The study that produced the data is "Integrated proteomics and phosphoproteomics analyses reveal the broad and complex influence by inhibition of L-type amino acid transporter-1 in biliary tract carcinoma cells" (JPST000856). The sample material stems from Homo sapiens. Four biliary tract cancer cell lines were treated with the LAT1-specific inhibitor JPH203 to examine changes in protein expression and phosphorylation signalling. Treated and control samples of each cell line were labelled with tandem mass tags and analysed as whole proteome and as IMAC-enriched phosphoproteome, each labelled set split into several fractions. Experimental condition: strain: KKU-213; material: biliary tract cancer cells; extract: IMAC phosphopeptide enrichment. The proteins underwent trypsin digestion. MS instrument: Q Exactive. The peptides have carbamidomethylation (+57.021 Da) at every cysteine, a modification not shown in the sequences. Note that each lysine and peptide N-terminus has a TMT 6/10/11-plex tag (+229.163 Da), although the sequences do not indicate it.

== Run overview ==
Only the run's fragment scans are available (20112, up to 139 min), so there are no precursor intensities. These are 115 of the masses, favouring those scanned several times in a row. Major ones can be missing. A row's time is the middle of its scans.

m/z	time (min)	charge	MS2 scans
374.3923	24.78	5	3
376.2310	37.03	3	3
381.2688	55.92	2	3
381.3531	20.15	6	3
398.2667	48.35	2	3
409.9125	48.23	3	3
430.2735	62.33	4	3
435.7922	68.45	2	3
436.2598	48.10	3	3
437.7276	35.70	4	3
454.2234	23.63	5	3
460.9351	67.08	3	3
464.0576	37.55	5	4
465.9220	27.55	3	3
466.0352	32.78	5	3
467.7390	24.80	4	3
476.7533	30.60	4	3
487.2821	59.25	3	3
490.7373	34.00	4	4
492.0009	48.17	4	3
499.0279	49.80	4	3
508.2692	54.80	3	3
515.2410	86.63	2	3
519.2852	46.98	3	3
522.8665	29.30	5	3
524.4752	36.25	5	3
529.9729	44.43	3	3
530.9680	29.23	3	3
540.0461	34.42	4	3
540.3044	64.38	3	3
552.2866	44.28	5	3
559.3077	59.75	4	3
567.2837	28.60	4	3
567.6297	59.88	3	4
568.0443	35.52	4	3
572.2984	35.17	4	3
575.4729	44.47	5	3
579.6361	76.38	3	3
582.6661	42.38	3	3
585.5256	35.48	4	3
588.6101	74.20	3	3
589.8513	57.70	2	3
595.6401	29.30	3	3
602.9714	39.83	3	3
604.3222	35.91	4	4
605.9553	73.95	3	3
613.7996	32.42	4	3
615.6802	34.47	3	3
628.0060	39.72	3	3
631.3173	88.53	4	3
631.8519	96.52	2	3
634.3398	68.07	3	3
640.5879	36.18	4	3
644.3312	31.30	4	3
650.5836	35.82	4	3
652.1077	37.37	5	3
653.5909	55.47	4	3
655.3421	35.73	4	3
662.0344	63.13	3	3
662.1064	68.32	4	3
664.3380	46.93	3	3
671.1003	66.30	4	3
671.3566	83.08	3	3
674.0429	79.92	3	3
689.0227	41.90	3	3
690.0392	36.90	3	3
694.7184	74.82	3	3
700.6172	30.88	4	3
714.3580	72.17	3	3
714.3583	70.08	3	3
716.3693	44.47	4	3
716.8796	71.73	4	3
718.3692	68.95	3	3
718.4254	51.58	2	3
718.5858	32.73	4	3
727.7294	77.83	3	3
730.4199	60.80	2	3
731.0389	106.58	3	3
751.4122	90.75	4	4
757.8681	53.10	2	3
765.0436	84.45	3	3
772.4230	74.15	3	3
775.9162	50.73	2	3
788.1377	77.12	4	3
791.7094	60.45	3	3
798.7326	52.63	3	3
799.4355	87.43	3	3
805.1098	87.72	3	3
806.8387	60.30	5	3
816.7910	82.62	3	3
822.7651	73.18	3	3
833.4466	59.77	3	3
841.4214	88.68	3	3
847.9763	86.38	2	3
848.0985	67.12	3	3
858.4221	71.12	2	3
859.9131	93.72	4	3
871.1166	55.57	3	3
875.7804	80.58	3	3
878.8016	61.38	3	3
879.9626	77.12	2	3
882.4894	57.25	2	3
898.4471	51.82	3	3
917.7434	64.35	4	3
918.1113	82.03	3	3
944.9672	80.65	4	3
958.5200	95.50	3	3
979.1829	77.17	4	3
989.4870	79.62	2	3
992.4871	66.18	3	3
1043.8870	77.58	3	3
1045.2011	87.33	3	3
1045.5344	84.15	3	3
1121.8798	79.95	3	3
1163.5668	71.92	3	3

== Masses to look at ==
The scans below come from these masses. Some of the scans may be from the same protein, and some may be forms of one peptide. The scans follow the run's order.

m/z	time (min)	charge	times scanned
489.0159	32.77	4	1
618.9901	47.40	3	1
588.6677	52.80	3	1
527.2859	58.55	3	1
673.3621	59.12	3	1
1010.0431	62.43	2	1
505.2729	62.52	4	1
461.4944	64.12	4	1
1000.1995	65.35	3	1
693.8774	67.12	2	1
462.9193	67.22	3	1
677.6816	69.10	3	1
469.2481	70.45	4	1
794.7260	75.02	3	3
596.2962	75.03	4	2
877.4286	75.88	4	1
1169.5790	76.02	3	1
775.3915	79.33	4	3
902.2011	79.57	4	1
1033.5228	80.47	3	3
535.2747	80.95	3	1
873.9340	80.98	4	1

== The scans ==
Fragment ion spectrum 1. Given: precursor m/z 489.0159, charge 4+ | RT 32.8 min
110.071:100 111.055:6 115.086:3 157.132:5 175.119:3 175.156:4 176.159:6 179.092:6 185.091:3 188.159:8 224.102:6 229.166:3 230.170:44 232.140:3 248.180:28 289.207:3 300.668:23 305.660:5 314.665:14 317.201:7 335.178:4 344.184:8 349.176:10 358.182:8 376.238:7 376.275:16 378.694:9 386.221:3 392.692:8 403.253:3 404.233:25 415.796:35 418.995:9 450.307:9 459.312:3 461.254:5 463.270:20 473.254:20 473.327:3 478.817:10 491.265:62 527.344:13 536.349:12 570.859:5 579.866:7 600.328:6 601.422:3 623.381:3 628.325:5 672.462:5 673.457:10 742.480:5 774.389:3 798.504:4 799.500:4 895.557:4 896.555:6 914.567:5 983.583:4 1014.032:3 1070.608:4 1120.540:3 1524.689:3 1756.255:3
Peptide matches:
- SSSHSSPGS(ph)PKK (toss-up, 50%)
- SSSHSS(ph)PGSPKK (toss-up, 40%)
- SSSHS(ph)SPGSPKK (long shot, 10%)
Source protein: Zinc finger CCHC domain-containing protein 8 (ZCCHC8, Q6NZY4)
Annotated peaks under the best match:
m/z 110.071: imm(H)
m/z 491.265: b3
m/z 230.170: tag ion
m/z 415.796: y3²⁺
m/z 404.233: b2
m/z 463.270: a3
m/z 473.254: b3-H2O
m/z 376.275: y1
m/z 314.665: b4²⁺
m/z 527.344: y6-H3PO4²⁺
m/z 349.176: b5-H2O²⁺
m/z 478.817: y5-H3PO4²⁺
m/z 450.307: y4-H3PO4²⁺
m/z 358.182: b5²⁺
m/z 392.692: b6-H2O²⁺
m/z 376.238: a2
m/z 317.201: b1
m/z 600.328: a4
m/z 570.859: y7-H3PO4²⁺
m/z 305.660: b4-H2O²⁺
m/z 628.325: b4
m/z 386.221: b2-H2O
m/z 289.207: a1
m/z 185.091: internal-SP

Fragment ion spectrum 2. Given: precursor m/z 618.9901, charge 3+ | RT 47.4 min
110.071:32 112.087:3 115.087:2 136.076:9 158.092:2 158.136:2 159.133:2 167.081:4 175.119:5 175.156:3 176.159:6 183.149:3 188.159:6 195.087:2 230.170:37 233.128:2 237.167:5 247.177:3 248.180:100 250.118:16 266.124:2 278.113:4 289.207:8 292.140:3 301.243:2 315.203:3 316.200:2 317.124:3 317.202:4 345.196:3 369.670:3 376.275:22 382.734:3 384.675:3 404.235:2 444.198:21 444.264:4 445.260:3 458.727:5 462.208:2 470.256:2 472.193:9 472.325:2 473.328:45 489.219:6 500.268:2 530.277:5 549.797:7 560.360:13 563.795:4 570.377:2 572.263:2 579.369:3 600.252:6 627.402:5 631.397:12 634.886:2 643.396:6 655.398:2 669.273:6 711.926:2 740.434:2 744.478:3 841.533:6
Peptide matches:
- CLNQTS(ph)PISAPK isolated at M+1 (long shot, 30%)
- CLNQT(ph)SPISAPK isolated at M+1 (long shot, 5%)
- CLN(deam)QT(ph)SPISAPK (long shot, 5%)
Source protein: BRD4-interacting chromatin-remodeling complex-associated protein-like (BICRAL, Q6AI39), if the peptide is right
Annotated peaks under the best match:
m/z 473.328: y2
m/z 230.170: tag ion
m/z 376.275: y1
m/z 631.397: y4
m/z 841.533: y6
m/z 237.167: y2²⁺
m/z 744.478: y5
m/z 316.200: y4²⁺

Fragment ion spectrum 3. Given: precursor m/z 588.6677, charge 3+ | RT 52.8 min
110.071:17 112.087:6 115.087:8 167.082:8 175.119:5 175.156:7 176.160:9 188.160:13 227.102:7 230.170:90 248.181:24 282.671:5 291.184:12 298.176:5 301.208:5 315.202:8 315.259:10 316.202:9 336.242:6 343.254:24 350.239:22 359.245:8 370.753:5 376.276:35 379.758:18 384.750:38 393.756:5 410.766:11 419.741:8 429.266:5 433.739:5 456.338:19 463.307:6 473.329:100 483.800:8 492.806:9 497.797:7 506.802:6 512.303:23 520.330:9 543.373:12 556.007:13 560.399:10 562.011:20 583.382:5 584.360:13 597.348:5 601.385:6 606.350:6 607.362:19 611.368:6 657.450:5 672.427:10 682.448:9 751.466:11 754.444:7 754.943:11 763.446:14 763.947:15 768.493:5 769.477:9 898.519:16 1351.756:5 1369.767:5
Peptide matches:
- LLSRS(ph)PEAQPK (near certain, 99%)
Source protein: Double-stranded RNA-specific adenosine deaminase (ADAR, P55265)
Annotated peaks:
m/z 473.329: y2
m/z 230.170: tag ion
m/z 384.750: b5-H3PO4²⁺
m/z 376.276: y1
m/z 343.254: b1
m/z 350.239: b4²⁺
m/z 456.338: b2
m/z 898.519: y6
m/z 584.360: y3-NH3
m/z 556.007: parent-H3PO4³⁺
m/z 543.373: b3
m/z 315.259: a1
m/z 672.427: y4
m/z 682.448: b4-NH3
m/z 359.245: y1-NH3
m/z 227.102: internal-PE
m/z 497.797: b7-H3PO4²⁺
m/z 601.385: y3
m/z 112.087: imm(R-NH3)
m/z 433.739: b5²⁺
m/z 597.348: b9-H3PO4²⁺
m/z 768.493: b5-H3PO4

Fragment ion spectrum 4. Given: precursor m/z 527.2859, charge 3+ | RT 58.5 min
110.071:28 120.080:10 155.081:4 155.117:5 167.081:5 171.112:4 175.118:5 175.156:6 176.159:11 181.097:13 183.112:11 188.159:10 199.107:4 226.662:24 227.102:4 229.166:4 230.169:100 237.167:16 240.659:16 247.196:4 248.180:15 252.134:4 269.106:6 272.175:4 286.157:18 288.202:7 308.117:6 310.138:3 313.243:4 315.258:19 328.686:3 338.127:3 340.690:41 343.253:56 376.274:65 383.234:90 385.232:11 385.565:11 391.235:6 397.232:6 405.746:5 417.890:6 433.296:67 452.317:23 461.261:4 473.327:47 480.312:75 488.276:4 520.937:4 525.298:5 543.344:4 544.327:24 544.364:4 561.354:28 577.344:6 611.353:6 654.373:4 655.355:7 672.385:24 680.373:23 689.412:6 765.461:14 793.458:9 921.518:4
Peptide matches:
- LHMS(ph)LQQGK (near certain, 99%)
Source protein: BAR/IMD domain-containing adapter protein 2 (BAIAP2, Q9UQB8)
Annotated peaks:
m/z 230.169: tag ion
m/z 480.312: b2
m/z 433.296: y2
m/z 376.274: y1
m/z 343.253: b1
m/z 340.690: b4-H3PO4²⁺
m/z 110.071: imm(H)
m/z 561.354: y3
m/z 672.385: y4-NH3
m/z 544.327: y3-NH3
m/z 452.317: a2
m/z 680.373: b4-H3PO4
m/z 315.258: a1
m/z 240.659: b2²⁺
m/z 793.458: b5-H3PO4
m/z 269.106: internal-HM
m/z 397.232: b5-H3PO4²⁺
m/z 611.353: b3
m/z 689.412: y4
m/z 461.261: b6-H3PO4²⁺
m/z 921.518: b6-H3PO4
m/z 543.344: y3-H2O

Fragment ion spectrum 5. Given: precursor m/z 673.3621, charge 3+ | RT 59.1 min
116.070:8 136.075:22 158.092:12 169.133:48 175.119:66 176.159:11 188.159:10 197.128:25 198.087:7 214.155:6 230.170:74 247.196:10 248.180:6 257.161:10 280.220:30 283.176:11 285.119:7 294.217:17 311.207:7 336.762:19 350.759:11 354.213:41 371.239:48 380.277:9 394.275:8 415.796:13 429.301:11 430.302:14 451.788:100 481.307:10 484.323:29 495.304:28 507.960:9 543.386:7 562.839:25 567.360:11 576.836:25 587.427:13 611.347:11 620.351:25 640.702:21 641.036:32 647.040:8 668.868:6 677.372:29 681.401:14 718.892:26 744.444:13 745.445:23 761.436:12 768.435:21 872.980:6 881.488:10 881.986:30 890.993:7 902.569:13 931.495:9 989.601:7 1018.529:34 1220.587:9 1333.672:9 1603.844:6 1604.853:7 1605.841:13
Peptide matches:
- KLSDSYSNT(ph)LPVR (near certain, 99%)
Source protein: BAR/IMD domain-containing adapter protein 2 (BAIAP2, Q9UQB8)
Annotated peaks:
m/z 451.788: b4²⁺
m/z 230.170: tag ion
m/z 175.119: y1
m/z 371.239: y3
m/z 169.133: internal-PV-CO
m/z 354.213: y3-NH3
m/z 1018.529: y9-H3PO4
m/z 641.036: parent-H3PO4³⁺+i
m/z 484.323: y4
m/z 677.372: b8²⁺
m/z 495.304: b5²⁺
m/z 718.892: b9-H3PO4²⁺
m/z 620.351: b7²⁺
m/z 576.836: b6²⁺
m/z 197.128: internal-PV
m/z 136.075: imm(Y)
m/z 768.435: y7-H3PO4
m/z 640.702: parent-H3PO4³⁺
m/z 294.217: b1²⁺
m/z 681.401: y6-H3PO4
m/z 902.569: b4
m/z 587.427: b1
m/z 158.092: y1-NH3
m/z 567.360: y5-H3PO4
m/z 350.759: b2²⁺
m/z 611.347: b7-H2O²⁺
m/z 257.161: y2-NH3
m/z 1333.672: y12-H3PO4
m/z 1220.587: y11-H3PO4
m/z 931.495: y8-H3PO4
m/z 394.275: b3²⁺
m/z 989.601: b5

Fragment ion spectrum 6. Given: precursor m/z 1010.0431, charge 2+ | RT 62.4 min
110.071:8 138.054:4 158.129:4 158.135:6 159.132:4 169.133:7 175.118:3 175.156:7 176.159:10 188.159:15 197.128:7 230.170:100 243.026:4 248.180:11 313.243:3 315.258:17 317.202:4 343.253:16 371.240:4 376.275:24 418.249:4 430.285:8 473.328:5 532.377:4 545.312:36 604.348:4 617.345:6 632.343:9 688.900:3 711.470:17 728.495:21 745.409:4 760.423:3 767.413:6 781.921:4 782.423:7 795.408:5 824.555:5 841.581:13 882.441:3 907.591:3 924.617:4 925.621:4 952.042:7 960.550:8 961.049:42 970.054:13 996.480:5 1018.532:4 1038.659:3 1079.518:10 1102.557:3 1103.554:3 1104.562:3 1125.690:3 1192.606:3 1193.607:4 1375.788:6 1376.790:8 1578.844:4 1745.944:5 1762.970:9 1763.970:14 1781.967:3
Peptide matches:
- LSDSYSNT(ph)LPVRK isolated at M+1 (near certain, 99%)
Source protein: BAR/IMD domain-containing adapter protein 2 (BAIAP2, Q9UQB8)
Annotated peaks:
m/z 230.170: tag ion
m/z 961.049: parent-H3PO4²⁺+i
m/z 545.312: b3
m/z 376.275: y1
m/z 728.495: y4
m/z 711.470: y4-NH3
m/z 315.258: a1
m/z 343.253: b1
m/z 841.581: y5
m/z 1079.518: b8-H3PO4
m/z 632.343: b4
m/z 1376.790: y10-H3PO4+i
m/z 960.550: parent-H3PO4²⁺
m/z 430.285: b2
m/z 767.413: a5
m/z 1375.788: y10-H3PO4
m/z 996.480: b7
m/z 795.408: b5
m/z 824.555: y5-NH3
m/z 925.621: y6-H3PO4+i
m/z 1193.607: b9-H3PO4+i
m/z 532.377: y2
m/z 924.617: y6-H3PO4
m/z 604.348: a4
m/z 1125.690: y8-H3PO4
m/z 1038.659: y7-H3PO4
m/z 882.441: b6
m/z 1192.606: b9-H3PO4

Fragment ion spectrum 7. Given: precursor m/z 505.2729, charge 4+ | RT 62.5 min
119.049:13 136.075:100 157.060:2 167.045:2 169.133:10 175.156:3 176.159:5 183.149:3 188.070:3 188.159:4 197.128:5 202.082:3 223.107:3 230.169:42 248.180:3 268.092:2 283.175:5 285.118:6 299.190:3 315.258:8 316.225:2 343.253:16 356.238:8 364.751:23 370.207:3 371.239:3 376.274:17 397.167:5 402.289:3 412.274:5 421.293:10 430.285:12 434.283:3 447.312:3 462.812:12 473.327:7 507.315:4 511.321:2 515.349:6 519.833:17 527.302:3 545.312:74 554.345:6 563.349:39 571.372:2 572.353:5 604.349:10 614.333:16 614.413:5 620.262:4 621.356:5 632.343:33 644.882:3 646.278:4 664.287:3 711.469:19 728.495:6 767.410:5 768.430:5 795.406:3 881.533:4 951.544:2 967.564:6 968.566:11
Peptide matches:
- LSDSYSNT(ph)LPVRK (near certain, 98%)
Source protein: BAR/IMD domain-containing adapter protein 2 (BAIAP2, Q9UQB8)
Annotated peaks:
m/z 136.075: imm(Y)
m/z 545.312: b3
m/z 230.169: tag ion
m/z 563.349: y8-H3PO4²⁺
m/z 632.343: b4
m/z 364.751: y4²⁺
m/z 711.469: y4-NH3
m/z 376.274: y1
m/z 519.833: y7-H3PO4²⁺
m/z 614.333: b4-H2O
m/z 343.253: b1
m/z 430.285: b2
m/z 462.812: y6-H3PO4²⁺
m/z 421.293: y5²⁺
m/z 604.349: a4
m/z 169.133: internal-PV-CO
m/z 315.258: a1
m/z 356.238: y4-NH3²⁺
m/z 515.349: y2-NH3
m/z 728.495: y4
m/z 197.128: internal-PV
m/z 412.274: b2-H2O
m/z 614.413: y3-NH3
m/z 767.410: a5
m/z 527.302: b3-H2O
m/z 795.406: b5
m/z 644.882: y9-H3PO4²⁺
m/z 202.082: internal-SN
m/z 402.289: a2
m/z 316.225: y3²⁺

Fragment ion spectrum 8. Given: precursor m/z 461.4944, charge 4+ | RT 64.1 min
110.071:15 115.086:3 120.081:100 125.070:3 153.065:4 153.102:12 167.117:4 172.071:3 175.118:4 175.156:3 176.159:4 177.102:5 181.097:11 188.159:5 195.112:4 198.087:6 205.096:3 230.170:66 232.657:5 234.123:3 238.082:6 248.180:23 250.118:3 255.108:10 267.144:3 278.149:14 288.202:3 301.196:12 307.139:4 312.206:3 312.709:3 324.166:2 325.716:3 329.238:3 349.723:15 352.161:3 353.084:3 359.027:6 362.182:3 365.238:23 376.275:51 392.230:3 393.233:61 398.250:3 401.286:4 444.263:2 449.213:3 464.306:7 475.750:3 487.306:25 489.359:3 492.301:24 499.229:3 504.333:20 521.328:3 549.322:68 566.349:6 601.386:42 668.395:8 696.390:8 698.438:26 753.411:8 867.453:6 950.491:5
Peptide matches:
- YVGFGNT(ph)PPPQK (near certain, 99%)
Source protein: ADP-ribosylation factor GTPase-activating protein 1 (ARFGAP1, Q8N6T3)
Annotated peaks:
m/z 120.081: imm(F)
m/z 549.322: b3
m/z 230.170: tag ion
m/z 393.233: b1
m/z 376.275: y1
m/z 601.386: y3
m/z 698.438: y4
m/z 487.306: y2-NH3
m/z 492.301: b2
m/z 365.238: a1
m/z 504.333: y2
m/z 349.723: y4²⁺
m/z 301.196: y3²⁺
m/z 696.390: b4
m/z 668.395: a4
m/z 753.411: b5
m/z 464.306: a2
m/z 867.453: b6
m/z 950.491: b7-H3PO4
m/z 177.102: internal-GF-CO
m/z 167.117: internal-PP-CO
m/z 195.112: internal-PP
m/z 398.250: y5²⁺
m/z 172.071: internal-GN
m/z 353.084: internal-GNT(ph)
m/z 521.328: a3
m/z 205.096: internal-GF

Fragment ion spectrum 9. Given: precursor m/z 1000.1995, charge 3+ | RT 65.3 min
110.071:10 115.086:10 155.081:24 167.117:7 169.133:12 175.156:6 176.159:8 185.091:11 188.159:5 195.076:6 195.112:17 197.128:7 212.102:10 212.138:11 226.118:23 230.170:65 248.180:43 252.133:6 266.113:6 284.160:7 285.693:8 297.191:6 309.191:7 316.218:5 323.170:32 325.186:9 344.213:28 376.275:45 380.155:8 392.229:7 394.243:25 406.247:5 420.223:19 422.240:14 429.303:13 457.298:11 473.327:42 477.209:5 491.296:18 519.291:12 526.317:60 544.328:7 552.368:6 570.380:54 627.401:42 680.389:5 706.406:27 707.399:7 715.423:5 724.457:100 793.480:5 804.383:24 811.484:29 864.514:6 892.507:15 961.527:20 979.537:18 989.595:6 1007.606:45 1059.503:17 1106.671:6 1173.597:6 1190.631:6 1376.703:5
Peptide matches:
- NLS(ph)PTPASPNQGPPPQVPVSPGPPK (toss-up, 60%)
- NLSPT(ph)PASPNQGPPPQVPVSPGPPK (toss-up, 40%)
Source protein: Endoplasmic reticulum junction formation protein lunapark (LNPK, Q9C0E8)
Annotated peaks under the best match:
m/z 724.457: y5
m/z 230.170: tag ion
m/z 526.317: b3-H3PO4
m/z 570.380: y3
m/z 376.275: y1
m/z 1007.606: y8
m/z 473.327: y2
m/z 627.401: y4
m/z 323.170: internal-PPQ
m/z 811.484: y6
m/z 344.213: b1
m/z 706.406: y12-NH3²⁺
m/z 155.081: internal-GP
m/z 804.383: b5-H2O
m/z 226.118: internal-PQ
m/z 961.527: y17²⁺
m/z 420.223: internal-PPPQ
m/z 979.537: b8-H3PO4
m/z 195.112: internal-PP
m/z 1059.503: b8-H2O
m/z 892.507: b7-H3PO4
m/z 422.240: internal-PPQV
m/z 429.303: a2
m/z 519.291: internal-PPPQV
m/z 169.133: internal-VP-CO
m/z 457.298: b2
m/z 185.091: internal-SP
m/z 212.102: internal-PN
m/z 325.186: internal-PQV
m/z 285.693: y3²⁺
m/z 197.128: internal-VP
m/z 284.160: internal-PVS
m/z 167.117: internal-PP-CO
m/z 1106.671: y9
m/z 552.368: y3-H2O
m/z 989.595: y8-H2O
m/z 252.133: internal-GPP
m/z 1190.631: b10-H3PO4
m/z 316.218: a1
m/z 793.480: y6-H2O
m/z 406.247: y6²⁺

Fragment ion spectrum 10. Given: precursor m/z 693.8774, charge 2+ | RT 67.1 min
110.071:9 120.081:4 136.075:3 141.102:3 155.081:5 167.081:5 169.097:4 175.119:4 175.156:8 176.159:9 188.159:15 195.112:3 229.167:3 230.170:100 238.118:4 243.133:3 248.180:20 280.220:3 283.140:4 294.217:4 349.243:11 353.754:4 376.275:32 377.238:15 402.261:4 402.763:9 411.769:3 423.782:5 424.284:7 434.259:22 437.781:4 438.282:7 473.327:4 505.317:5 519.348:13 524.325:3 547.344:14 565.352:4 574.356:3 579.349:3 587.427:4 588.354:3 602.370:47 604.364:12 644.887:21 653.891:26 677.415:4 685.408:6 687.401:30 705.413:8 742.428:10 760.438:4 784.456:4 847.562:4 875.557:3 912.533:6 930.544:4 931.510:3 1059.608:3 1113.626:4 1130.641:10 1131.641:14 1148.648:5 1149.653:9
Peptide matches:
- FGLGT(ph)PEK (near certain, 99%)
Source protein: F-actin-uncapping protein LRRC16A (CARMIL1, Q5VZK9)
Annotated peaks:
m/z 230.170: tag ion
m/z 602.370: y3
m/z 376.275: y1
m/z 687.401: b5-H3PO4
m/z 434.259: b2
m/z 644.887: parent-H3PO4²⁺
m/z 377.238: b1
m/z 547.344: b3
m/z 519.348: a3
m/z 604.364: b4
m/z 349.243: a1
m/z 742.428: y5-H3PO4
m/z 685.408: y4-H3PO4
m/z 912.533: y7-H3PO4
m/z 505.317: y2
m/z 120.081: imm(F)
m/z 784.456: b6-H3PO4

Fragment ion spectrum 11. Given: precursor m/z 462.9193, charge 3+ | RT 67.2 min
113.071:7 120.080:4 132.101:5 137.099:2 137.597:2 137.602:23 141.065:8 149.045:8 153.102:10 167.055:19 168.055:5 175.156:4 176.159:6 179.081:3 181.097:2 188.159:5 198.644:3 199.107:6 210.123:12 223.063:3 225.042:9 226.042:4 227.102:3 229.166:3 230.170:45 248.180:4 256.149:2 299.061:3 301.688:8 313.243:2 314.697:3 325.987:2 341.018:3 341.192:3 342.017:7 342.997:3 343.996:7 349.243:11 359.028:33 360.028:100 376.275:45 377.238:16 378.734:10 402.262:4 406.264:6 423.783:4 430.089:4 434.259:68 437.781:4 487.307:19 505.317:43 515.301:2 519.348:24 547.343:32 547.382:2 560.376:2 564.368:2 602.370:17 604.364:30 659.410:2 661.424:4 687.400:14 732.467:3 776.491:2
Same neutral mass as scan 10, at another charge and at about the same time. Recurring here: scan 10's b1, b2, b3, b4, y1, y2 and y3.
Peptide matches:
- FGLGT(ph)PEK (near certain, 99%)
Source protein: F-actin-uncapping protein LRRC16A (CARMIL1, Q5VZK9)
Annotated peaks:
m/z 434.259: b2
m/z 230.170: tag ion
m/z 376.275: y1
m/z 505.317: y2
m/z 547.343: b3
m/z 604.364: b4
m/z 519.348: a3
m/z 487.307: y2-H2O
m/z 602.370: y3
m/z 377.238: b1
m/z 687.400: b5-H3PO4
m/z 349.243: a1
m/z 301.688: y3²⁺
m/z 199.107: internal-PE-CO
m/z 406.264: a2
m/z 120.080: imm(F)
m/z 227.102: internal-PE

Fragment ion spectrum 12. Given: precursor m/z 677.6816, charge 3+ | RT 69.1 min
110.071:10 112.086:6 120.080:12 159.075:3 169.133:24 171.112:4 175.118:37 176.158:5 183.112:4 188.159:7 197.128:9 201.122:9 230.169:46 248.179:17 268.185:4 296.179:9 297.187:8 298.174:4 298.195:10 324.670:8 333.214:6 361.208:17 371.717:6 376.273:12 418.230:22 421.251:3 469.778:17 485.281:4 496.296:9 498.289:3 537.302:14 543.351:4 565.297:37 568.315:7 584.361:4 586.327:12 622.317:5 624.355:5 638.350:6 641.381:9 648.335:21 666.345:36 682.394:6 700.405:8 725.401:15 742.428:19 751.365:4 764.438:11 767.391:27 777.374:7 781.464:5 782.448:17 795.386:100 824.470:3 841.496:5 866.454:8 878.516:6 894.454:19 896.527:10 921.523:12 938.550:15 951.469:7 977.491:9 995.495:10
Peptide matches:
- MGFTEVTPVTGAS(ph)LRR (very likely, 95%)
Source protein: Double-stranded RNA-specific adenosine deaminase (ADAR, P55265)
Annotated peaks:
m/z 795.386: b5
m/z 230.169: tag ion
m/z 175.118: y1
m/z 565.297: b3
m/z 666.345: b4
m/z 767.391: a5
m/z 169.133: internal-PV-CO
m/z 418.230: b2
m/z 648.335: b4-H2O
m/z 894.454: b6
m/z 742.428: y7-H3PO4
m/z 469.778: y9-H3PO4²⁺
m/z 361.208: b1
m/z 938.550: y9-H3PO4
m/z 537.302: a3
m/z 120.080: imm(F)
m/z 995.495: b7
m/z 977.491: b7-H2O
m/z 201.122: internal-VT
m/z 197.128: internal-PV
m/z 641.381: y6-H3PO4
m/z 866.454: a6
m/z 777.374: b5-H2O
m/z 638.350: a4
m/z 333.214: a1
m/z 112.086: imm(R-NH3)
m/z 371.717: y7-H3PO4²⁺
m/z 841.496: y8-H3PO4
m/z 298.174: internal-VTP
m/z 584.361: y5-H3PO4
m/z 183.112: internal-VT-H2O
m/z 421.251: y8-H3PO4²⁺
m/z 159.075: internal-TG

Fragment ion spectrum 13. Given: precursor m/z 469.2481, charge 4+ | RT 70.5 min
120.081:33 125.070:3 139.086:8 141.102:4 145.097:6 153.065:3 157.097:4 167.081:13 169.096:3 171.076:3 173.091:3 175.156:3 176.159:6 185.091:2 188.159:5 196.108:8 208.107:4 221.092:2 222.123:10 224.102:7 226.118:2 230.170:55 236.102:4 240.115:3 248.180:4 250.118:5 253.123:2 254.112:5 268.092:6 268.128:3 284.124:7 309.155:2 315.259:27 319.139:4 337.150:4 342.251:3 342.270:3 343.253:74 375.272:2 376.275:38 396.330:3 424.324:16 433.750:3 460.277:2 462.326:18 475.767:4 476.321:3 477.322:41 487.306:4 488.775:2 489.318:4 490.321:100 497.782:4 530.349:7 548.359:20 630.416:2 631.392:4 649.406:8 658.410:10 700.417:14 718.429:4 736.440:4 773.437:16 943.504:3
Peptide matches:
- LFPADTS(ph)PSTATK (likely, 80%)
- LFPADT(ph)SPSTATK (long shot, 15%)
Source protein: Zinc finger CCHC domain-containing protein 8 (ZCCHC8, Q6NZY4)
Annotated peaks under the best match:
m/z 490.321: b2
m/z 343.253: b1
m/z 230.170: tag ion
m/z 477.322: y2
m/z 376.275: y1
m/z 120.081: imm(F)
m/z 315.259: a1
m/z 548.359: y3
m/z 462.326: a2
m/z 773.437: b5
m/z 167.081: internal-PS-H2O
m/z 658.410: b4
m/z 649.406: y4
m/z 284.124: internal-PAD
m/z 530.349: y3-H2O
m/z 145.097: internal-TA-CO
m/z 631.392: y4-H2O
m/z 736.440: y5
m/z 141.102: internal-PA-CO
m/z 157.097: internal-PS-CO
m/z 718.429: y5-H2O
m/z 943.504: b7-H3PO4
m/z 169.096: internal-PA
m/z 173.091: internal-TA
m/z 630.416: a4
m/z 185.091: internal-PS

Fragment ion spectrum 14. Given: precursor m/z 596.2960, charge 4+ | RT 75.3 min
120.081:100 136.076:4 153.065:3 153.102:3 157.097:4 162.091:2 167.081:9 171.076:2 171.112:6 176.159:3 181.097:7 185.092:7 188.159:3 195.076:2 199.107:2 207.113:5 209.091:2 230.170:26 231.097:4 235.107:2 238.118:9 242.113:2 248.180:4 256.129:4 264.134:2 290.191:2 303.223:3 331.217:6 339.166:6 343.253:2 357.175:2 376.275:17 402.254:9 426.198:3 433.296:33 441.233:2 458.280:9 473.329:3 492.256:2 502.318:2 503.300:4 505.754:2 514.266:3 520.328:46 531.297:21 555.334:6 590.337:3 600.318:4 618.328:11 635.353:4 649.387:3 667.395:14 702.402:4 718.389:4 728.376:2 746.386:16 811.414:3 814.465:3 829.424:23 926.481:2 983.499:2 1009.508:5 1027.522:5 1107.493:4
Peptide matches:
- TAESQT(ph)PTPSATSFFSGK (toss-up, 60%)
- TAESQTPT(ph)PSATSFFSGK (long shot, 35%)
Source protein: Double-stranded RNA-specific adenosine deaminase (ADAR, P55265)
Annotated peaks under the best match:
m/z 120.081: imm(F)
m/z 520.328: y3
m/z 433.296: y2
m/z 230.170: tag ion
m/z 829.424: b6-H3PO4
m/z 531.297: b3
m/z 376.275: y1
m/z 746.386: b5
m/z 667.395: y4
m/z 618.328: b4
m/z 167.081: internal-PS-H2O
m/z 238.118: internal-PSA-H2O
m/z 402.254: b2
m/z 181.097: internal-PT-H2O
m/z 185.092: internal-PS
m/z 331.217: b1
m/z 171.112: internal-PT-CO
m/z 207.113: internal-SF-CO
m/z 1027.522: b8-H3PO4
m/z 600.318: b4-H2O
m/z 1107.493: b8-H2O
m/z 503.300: a3
m/z 718.389: a5
m/z 256.129: internal-PSA
m/z 157.097: internal-PS-CO
m/z 649.387: y4-H2O
m/z 590.337: a4
m/z 814.465: y5
m/z 303.223: a1
m/z 235.107: internal-SF
m/z 199.107: internal-PT
m/z 357.175: internal-TPSA
m/z 502.318: y3-H2O
m/z 926.481: b7-H3PO4

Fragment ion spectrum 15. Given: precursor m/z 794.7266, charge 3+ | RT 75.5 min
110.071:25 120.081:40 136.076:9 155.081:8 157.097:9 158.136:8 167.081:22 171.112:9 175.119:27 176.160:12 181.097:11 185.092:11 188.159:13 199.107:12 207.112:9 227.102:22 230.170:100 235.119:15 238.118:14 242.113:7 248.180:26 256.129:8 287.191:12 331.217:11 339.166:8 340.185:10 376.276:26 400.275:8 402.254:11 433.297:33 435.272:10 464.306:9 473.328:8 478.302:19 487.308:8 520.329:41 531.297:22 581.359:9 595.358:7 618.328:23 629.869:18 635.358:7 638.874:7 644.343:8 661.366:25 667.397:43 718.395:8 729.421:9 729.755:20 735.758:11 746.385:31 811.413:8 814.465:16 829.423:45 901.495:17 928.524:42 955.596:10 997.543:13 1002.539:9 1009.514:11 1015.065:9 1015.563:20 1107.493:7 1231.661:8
Peptide matches:
- TAESQT(ph)PTPSATSFFSGK (very likely, 95%)
- TAESQTPT(ph)PSATSFFSGK (long shot, 5%)
Source protein: Double-stranded RNA-specific adenosine deaminase (ADAR, P55265)
Annotated peaks under the best match:
m/z 230.170: tag ion
m/z 829.423: b6-H3PO4
m/z 667.397: y4
m/z 520.329: y3
m/z 120.081: imm(F)
m/z 433.297: y2
m/z 746.385: b5
m/z 376.276: y1
m/z 618.328: b4
m/z 531.297: b3
m/z 901.495: y6
m/z 814.465: y5
m/z 238.118: internal-PSA-H2O
m/z 331.217: b1
m/z 402.254: b2
m/z 1002.539: y7
m/z 718.395: a5
m/z 256.129: internal-PSA
m/z 1107.493: b8-H2O

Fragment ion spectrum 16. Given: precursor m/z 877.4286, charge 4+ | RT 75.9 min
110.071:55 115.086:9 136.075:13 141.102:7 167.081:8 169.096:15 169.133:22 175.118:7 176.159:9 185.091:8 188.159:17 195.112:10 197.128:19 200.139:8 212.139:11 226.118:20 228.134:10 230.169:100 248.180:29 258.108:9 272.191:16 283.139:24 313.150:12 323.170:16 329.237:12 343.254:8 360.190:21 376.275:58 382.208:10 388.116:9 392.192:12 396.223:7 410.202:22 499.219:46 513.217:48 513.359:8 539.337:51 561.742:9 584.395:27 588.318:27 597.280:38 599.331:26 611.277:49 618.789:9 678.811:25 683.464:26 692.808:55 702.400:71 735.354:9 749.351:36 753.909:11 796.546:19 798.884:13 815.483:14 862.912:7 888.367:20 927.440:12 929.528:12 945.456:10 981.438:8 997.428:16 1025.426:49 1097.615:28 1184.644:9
Peptide matches:
- VSGDY(ph)GHPVYIVQEM(ox)PPQSPANIYYK (very likely, 90%)
Source protein: Ephrin-B1 (EFNB1, P98172) (or a close relative)
Annotated peaks:
m/z 230.169: tag ion
m/z 702.400: y3
m/z 376.275: y1
m/z 110.071: imm(H)
m/z 692.808: b10²⁺
m/z 539.337: y2
m/z 611.277: b9²⁺
m/z 1025.426: b7
m/z 513.217: b7²⁺
m/z 749.351: b11²⁺
m/z 1097.615: y7
m/z 588.318: b4
m/z 283.139: internal-PAN
m/z 169.133: internal-PV-CO
m/z 410.202: internal-PPQS
m/z 360.190: internal-PVY
m/z 226.118: internal-PQ
m/z 888.367: b6
m/z 197.128: internal-PV
m/z 997.428: a7
m/z 323.170: internal-PPQ
m/z 169.096: internal-PA
m/z 815.483: y4
m/z 798.884: b12²⁺
m/z 136.075: imm(Y)
m/z 329.237: b1
m/z 929.528: y5
m/z 927.440: b14²⁺
m/z 313.150: internal-PQS
m/z 753.909: y11²⁺
m/z 228.134: internal-VQ
m/z 195.112: internal-PP
m/z 561.742: b8²⁺
m/z 1184.644: y8
m/z 258.108: internal-QE
m/z 200.139: internal-VQ-CO
m/z 185.091: internal-SP
m/z 167.081: internal-SP-H2O
m/z 862.912: b13²⁺
m/z 396.223: internal-PANI
m/z 141.102: internal-PA-CO

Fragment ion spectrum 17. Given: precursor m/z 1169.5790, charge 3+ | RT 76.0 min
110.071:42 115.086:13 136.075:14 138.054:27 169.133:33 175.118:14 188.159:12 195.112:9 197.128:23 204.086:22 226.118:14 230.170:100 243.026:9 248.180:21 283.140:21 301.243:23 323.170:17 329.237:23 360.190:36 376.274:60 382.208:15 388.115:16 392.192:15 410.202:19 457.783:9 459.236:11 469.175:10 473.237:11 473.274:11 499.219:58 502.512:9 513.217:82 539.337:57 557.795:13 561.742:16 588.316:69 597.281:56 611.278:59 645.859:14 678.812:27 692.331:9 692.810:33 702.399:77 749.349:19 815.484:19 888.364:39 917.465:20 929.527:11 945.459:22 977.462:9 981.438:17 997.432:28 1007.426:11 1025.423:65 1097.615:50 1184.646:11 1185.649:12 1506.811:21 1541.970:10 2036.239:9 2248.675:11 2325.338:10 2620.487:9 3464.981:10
Same neutral mass as scan 16, in a different charge state and at about the same time. Recurring here: that scan's b11²⁺, y1, y2, y3, y4, y5, y7 and y8.
Peptide matches:
- VSGDY(ph)GHPVYIVQEM(ox)PPQSPANIYYK (near certain, 99%)
Source protein: Ephrin-B1 (EFNB1, P98172) (or a close relative)
Annotated peaks:
m/z 230.170: tag ion
m/z 513.217: b7²⁺
m/z 702.399: y3
m/z 588.316: b4
m/z 1025.423: b7
m/z 376.274: y1
m/z 611.278: b9²⁺
m/z 539.337: y2
m/z 1097.615: y7
m/z 110.071: imm(H)
m/z 888.364: b6
m/z 360.190: internal-PVY
m/z 169.133: internal-PV-CO
m/z 692.810: b10²⁺
m/z 997.432: a7
m/z 197.128: internal-PV
m/z 329.237: b1
m/z 301.243: a1
m/z 283.140: internal-PAN
m/z 1506.811: y11
m/z 749.349: b11²⁺
m/z 815.484: y4
m/z 410.202: internal-PPQS
m/z 323.170: internal-PPQ
m/z 561.742: b8²⁺
m/z 136.075: imm(Y)
m/z 226.118: internal-PQ
m/z 1185.649: y8+i
m/z 1184.646: y8
m/z 929.527: y5
m/z 473.274: internal-PVYI
m/z 195.112: internal-PP

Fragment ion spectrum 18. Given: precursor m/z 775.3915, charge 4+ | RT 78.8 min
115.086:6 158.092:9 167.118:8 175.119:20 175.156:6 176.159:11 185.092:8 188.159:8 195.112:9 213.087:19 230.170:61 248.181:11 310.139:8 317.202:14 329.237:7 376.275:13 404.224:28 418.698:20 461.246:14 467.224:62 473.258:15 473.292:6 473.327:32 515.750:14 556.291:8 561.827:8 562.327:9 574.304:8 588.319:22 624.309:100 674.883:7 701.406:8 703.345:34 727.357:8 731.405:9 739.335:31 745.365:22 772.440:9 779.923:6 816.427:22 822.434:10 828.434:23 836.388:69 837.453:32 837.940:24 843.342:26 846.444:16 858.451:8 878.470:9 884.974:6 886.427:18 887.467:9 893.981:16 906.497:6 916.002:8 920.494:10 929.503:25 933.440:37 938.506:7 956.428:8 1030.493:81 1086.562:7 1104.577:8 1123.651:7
Peptide matches:
- SS(ph)STGNLLDKDDLAIPPPDYGAASR (toss-up, 50%)
- SSS(ph)TGNLLDKDDLAIPPPDYGAASR (toss-up, 40%)
- SSST(ph)GNLLDKDDLAIPPPDYGAASR (long shot, 10%)
Source protein: BAR/IMD domain-containing adapter protein 2 (BAIAP2, Q9UQB8)
Annotated peaks under the best match:
m/z 624.309: y6
m/z 1030.493: y10
m/z 836.388: y8
m/z 467.224: y9²⁺
m/z 230.170: tag ion
m/z 933.440: y9
m/z 703.345: internal-DKDD
m/z 739.335: y7
m/z 404.224: y4
m/z 843.342: b6
m/z 929.503: b14-H3PO4²⁺
m/z 588.319: internal-DKD
m/z 745.365: b6-H3PO4
m/z 418.698: y8²⁺
m/z 175.119: y1
m/z 213.087: internal-PD
m/z 886.427: b12²⁺
m/z 893.981: b13-H3PO4²⁺
m/z 473.258: b3-H3PO4
m/z 317.202: b1
m/z 461.246: y5
m/z 515.750: y10²⁺
m/z 195.112: internal-PP
m/z 158.092: y1-NH3
m/z 310.139: internal-PPD
m/z 167.118: internal-PP-CO
m/z 185.092: internal-PD-CO
m/z 701.406: internal-LDKD
m/z 574.304: b4-H3PO4
m/z 956.428: b7
m/z 858.451: b7-H3PO4
m/z 1086.562: b9-H3PO4
m/z 473.292: internal-DK
m/z 779.923: b11-H3PO4²⁺

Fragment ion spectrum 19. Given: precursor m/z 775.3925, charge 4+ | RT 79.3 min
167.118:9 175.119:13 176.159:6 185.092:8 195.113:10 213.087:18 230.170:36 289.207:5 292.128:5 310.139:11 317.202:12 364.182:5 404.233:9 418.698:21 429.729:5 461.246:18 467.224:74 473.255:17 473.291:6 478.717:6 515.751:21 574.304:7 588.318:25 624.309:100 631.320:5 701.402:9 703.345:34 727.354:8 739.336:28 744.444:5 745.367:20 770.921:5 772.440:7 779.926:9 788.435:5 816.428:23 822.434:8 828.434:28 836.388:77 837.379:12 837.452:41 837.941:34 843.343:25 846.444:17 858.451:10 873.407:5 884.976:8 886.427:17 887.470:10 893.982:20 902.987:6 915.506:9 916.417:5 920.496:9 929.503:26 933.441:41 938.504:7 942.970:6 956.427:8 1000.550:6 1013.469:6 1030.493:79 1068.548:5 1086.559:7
Peptide matches:
- SS(ph)STGNLLDKDDLAIPPPDYGAASR (toss-up, 50%)
- SSS(ph)TGNLLDKDDLAIPPPDYGAASR (long shot, 35%)
- SSST(ph)GNLLDKDDLAIPPPDYGAASR (long shot, 10%)
Source protein: BAR/IMD domain-containing adapter protein 2 (BAIAP2, Q9UQB8)
Annotated peaks under the best match:
m/z 624.309: y6
m/z 1030.493: y10
m/z 836.388: y8
m/z 467.224: y9²⁺
m/z 933.441: y9
m/z 230.170: tag ion
m/z 703.345: internal-DKDD
m/z 739.336: y7
m/z 929.503: b14-H3PO4²⁺
m/z 588.318: internal-DKD
m/z 843.343: b6
m/z 418.698: y8²⁺
m/z 515.751: y10²⁺
m/z 745.367: b6-H3PO4
m/z 893.982: b13-H3PO4²⁺
m/z 213.087: internal-PD
m/z 461.246: y5
m/z 473.255: b3-H3PO4
m/z 886.427: b12²⁺
m/z 175.119: y1
m/z 317.202: b1
m/z 310.139: internal-PPD
m/z 195.113: internal-PP
m/z 858.451: b7-H3PO4
m/z 779.926: b11-H3PO4²⁺
m/z 701.402: internal-LDKD
m/z 167.118: internal-PP-CO
m/z 956.427: b7
m/z 185.092: internal-PD-CO
m/z 574.304: b4-H3PO4
m/z 1086.559: b9-H3PO4
m/z 473.291: internal-DK
m/z 1013.469: y10-NH3
m/z 942.970: b13²⁺
m/z 292.128: internal-YGA
m/z 916.417: y9-NH3
m/z 289.207: a1
m/z 631.320: b5-H3PO4

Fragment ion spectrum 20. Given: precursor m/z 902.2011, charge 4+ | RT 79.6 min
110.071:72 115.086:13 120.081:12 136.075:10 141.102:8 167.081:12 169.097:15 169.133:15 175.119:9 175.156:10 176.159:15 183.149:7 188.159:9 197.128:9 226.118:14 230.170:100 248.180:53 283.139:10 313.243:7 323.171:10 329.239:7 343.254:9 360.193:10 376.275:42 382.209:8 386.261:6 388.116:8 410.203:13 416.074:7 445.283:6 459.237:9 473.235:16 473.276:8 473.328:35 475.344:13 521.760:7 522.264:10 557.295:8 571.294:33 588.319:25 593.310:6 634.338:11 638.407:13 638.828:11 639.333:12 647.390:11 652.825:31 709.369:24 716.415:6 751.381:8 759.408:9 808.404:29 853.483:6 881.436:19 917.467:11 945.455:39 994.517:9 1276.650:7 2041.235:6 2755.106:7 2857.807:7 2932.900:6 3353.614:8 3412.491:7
Compared with scan 17, the neutral mass is about 99.06 Da heavier. The peaks in common include that scan's b1 and b4. Shifted by that mass: that scan's y1 to 475.344 (y2 here), y2 to 638.407 (y3 here).
Peptide matches:
- VSGDYGHPVYIVQEM(ox)PPQSPANIY(ph)YKV (very likely, 95%)
Source protein: Ephrin-B1 (EFNB1, P98172) (or a close relative)
Annotated peaks:
m/z 230.170: tag ion
m/z 110.071: imm(H)
m/z 945.455: b7
m/z 571.294: b9²⁺
m/z 652.825: b10²⁺
m/z 808.404: b6
m/z 588.319: b4
m/z 709.369: b11²⁺
m/z 881.436: y4
m/z 473.235: b7²⁺
m/z 475.344: y2
m/z 638.407: y3
m/z 410.203: internal-PPQS
m/z 639.333: y8²⁺+i
m/z 917.467: a7
m/z 638.828: y8²⁺
m/z 360.193: internal-PVY
m/z 283.139: internal-PAN
m/z 323.171: internal-PPQ
m/z 136.075: imm(Y)
m/z 994.517: y5
m/z 473.276: internal-PVYI
m/z 751.381: b5
m/z 1276.650: y8
m/z 521.760: b8²⁺
m/z 329.239: b1

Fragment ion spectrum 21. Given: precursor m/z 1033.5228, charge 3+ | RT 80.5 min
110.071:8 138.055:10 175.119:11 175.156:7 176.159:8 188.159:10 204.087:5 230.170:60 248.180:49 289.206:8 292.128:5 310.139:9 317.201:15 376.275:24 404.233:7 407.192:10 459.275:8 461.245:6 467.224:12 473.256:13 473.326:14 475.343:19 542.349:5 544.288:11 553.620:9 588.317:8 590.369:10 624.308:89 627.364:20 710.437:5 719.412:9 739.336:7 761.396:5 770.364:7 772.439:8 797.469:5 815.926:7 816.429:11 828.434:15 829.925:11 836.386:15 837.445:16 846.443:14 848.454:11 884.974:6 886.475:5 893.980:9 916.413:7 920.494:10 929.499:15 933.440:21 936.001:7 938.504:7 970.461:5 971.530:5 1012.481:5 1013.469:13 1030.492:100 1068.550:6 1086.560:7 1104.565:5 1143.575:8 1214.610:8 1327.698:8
Peptide matches:
- SSS(ph)TGNLLDKDDLAIPPPDYGAASR (likely, 70%)
- SSST(ph)GNLLDKDDLAIPPPDYGAASR (long shot, 25%)
Source protein: BAR/IMD domain-containing adapter protein 2 (BAIAP2, Q9UQB8)
Annotated peaks under the best match:
m/z 1030.492: y10
m/z 624.308: y6
m/z 230.170: tag ion
m/z 933.440: y9
m/z 837.445: b12-H3PO4²⁺
m/z 836.386: y8
m/z 929.499: b14-H3PO4²⁺
m/z 317.201: b1
m/z 473.256: b3-H3PO4
m/z 1013.469: y10-NH3
m/z 467.224: y9²⁺
m/z 175.119: y1
m/z 407.192: internal-PPPD
m/z 310.139: internal-PPD
m/z 893.980: b13-H3PO4²⁺
m/z 1327.698: y13
m/z 289.206: a1
m/z 1143.575: y11
m/z 1214.610: y12
m/z 588.317: internal-DKD
m/z 916.413: y9-NH3
m/z 404.233: b2
m/z 1086.560: b9-H3PO4
m/z 739.336: y7
m/z 461.245: y5
m/z 1012.481: y10-H2O
m/z 971.530: b8-H3PO4
m/z 292.128: internal-YGA

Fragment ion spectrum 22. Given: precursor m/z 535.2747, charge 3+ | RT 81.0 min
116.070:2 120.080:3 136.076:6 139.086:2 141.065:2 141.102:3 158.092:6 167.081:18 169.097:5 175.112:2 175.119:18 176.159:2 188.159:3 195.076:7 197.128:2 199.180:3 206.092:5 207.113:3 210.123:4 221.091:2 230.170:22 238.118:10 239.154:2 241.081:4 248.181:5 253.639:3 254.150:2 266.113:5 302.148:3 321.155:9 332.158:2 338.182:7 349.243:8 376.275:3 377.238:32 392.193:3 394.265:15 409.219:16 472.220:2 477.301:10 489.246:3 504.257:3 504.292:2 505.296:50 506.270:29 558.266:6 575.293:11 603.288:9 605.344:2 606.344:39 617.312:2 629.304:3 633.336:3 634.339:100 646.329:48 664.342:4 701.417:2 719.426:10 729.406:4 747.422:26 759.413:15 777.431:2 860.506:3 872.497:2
Peptide matches:
- FQELLAS(ph)PAYR (near certain, 99%)
Source protein: Ribosome biogenesis protein SLX9 homolog (SLX9, Q9NSI2)
Annotated peaks:
m/z 634.339: b3
m/z 505.296: b2
m/z 646.329: y6-H3PO4
m/z 606.344: a3
m/z 377.238: b1
m/z 506.270: y4
m/z 747.422: b4
m/z 230.170: tag ion
m/z 175.119: y1
m/z 409.219: y3
m/z 759.413: y7-H3PO4
m/z 575.293: y5-H3PO4
m/z 477.301: a2
m/z 719.426: a4
m/z 321.155: y2-NH3
m/z 349.243: a1
m/z 338.182: y2
m/z 136.076: imm(Y)
m/z 158.092: y1-NH3
m/z 169.097: internal-PA
m/z 729.406: b4-H2O
m/z 489.246: y4-NH3
m/z 860.506: b5
m/z 392.193: y3-NH3
m/z 120.080: imm(F)
m/z 253.639: y4²⁺
m/z 141.102: internal-PA-CO
m/z 332.158: internal-PAY
m/z 617.312: b3-NH3
m/z 872.497: y8-H3PO4

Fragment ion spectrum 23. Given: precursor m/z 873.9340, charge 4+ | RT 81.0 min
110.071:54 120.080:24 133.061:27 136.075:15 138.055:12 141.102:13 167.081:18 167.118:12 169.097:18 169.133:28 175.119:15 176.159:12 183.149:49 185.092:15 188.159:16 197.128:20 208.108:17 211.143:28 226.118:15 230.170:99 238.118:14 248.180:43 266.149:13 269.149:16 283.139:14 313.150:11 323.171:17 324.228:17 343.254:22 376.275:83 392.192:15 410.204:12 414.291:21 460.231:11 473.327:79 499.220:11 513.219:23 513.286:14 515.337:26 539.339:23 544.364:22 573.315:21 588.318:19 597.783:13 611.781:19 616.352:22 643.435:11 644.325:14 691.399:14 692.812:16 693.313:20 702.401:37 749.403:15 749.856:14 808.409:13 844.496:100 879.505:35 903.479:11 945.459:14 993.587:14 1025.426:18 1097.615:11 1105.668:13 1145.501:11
Peptide matches:
- VSGDY(ph)GHPVYIVQEMPPQSPANIYYK isolated at M+2 (toss-up, 45%)
- VSGDYGHPVY(ph)IVQEMPPQSPANIYYK isolated at M+2 (long shot, 35%)
Source protein: Ephrin-B1 (EFNB1, P98172) (or a close relative), if the peptide is right
Annotated peaks under the best match:
m/z 230.170: tag ion
m/z 376.275: y1
m/z 110.071: imm(H)
m/z 702.401: y3
m/z 513.219: b7²⁺
m/z 539.339: y2
m/z 693.313: b10²⁺+i
m/z 588.318: b4
m/z 1025.426: b7
m/z 323.171: internal-PPQ
m/z 692.812: b10²⁺
m/z 136.075: imm(Y)
m/z 283.139: internal-PAN
m/z 410.204: internal-PPQS
m/z 313.150: internal-PQS
m/z 1097.615: y7

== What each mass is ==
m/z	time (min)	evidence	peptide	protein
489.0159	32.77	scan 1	SSSHSSPGS(ph)PKK (site uncertain)	ZCCHC8
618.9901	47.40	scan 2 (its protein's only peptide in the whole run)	CLNQTS(ph)PISAPK isolated at M+1 (only a guess)	BICRAL, if the peptide is right (rests on one peptide)
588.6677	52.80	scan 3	LLSRS(ph)PEAQPK	ADAR
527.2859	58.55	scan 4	LHMS(ph)LQQGK	BAIAP2
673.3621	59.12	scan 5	KLSDSYSNT(ph)LPVR	BAIAP2
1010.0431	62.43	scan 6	LSDSYSNT(ph)LPVRK isolated at M+1	BAIAP2
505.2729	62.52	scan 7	LSDSYSNT(ph)LPVRK	BAIAP2
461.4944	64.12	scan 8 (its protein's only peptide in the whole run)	YVGFGNT(ph)PPPQK	ARFGAP1 (rests on one peptide)
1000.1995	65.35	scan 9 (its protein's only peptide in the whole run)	NLS(ph)PTPASPNQGPPPQVPVSPGPPK (site uncertain)	LNPK (rests on one peptide)
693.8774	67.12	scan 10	FGLGT(ph)PEK	CARMIL1
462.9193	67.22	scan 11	FGLGT(ph)PEK	CARMIL1
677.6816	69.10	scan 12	MGFTEVTPVTGAS(ph)LRR	ADAR
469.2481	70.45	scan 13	LFPADTS(ph)PSTATK (site uncertain)	ZCCHC8
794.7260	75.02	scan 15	TAESQT(ph)PTPSATSFFSGK (site uncertain)	ADAR
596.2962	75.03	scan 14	TAESQT(ph)PTPSATSFFSGK (site uncertain)	ADAR
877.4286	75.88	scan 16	VSGDY(ph)GHPVYIVQEM(ox)PPQSPANIYYK	EFNB1 (or a close relative)
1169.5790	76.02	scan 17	VSGDY(ph)GHPVYIVQEM(ox)PPQSPANIYYK	EFNB1 (or a close relative)
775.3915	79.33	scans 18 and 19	SS(ph)STGNLLDKDDLAIPPPDYGAASR (site uncertain)	BAIAP2
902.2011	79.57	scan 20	VSGDYGHPVYIVQEM(ox)PPQSPANIY(ph)YKV	EFNB1 (or a close relative)
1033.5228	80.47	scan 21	SSS(ph)TGNLLDKDDLAIPPPDYGAASR (site uncertain)	BAIAP2
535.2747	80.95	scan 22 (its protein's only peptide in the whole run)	FQELLAS(ph)PAYR	SLX9 (rests on one peptide)
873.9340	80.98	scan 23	VSGDY(ph)GHPVYIVQEMPPQSPANIYYK isolated at M+2 (only a guess)	EFNB1 (or a close relative), if the peptide is right

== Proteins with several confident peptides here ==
- Scans 1 and 13: 2 peptides of Zinc finger CCHC domain-containing protein 8 (ZCCHC8, Q6NZY4). These scans cover residues 419-430 and 643-655 of its 707 residues.
- Scans 3, 12, 14 and 15: 3 peptides of Double-stranded RNA-specific adenosine deaminase (ADAR, P55265). These scans cover residues 596-613, 802-817 and 821-831 of its 1226 residues.
- Scans 4, 5, 6, 7, 18, 19 and 21: 4 peptides of BAR/IMD domain-containing adapter protein 2 (BAIAP2, Q9UQB8). These scans cover residues 332-345 and 443-476 of its 552 residues.
- Scans 16, 17 and 20: 2 peptides of Ephrin-B1 (EFNB1, P98172). These scans cover residues 320-346 of its 346 residues. Each could also come from a close relative. Scan 23 may belong here too.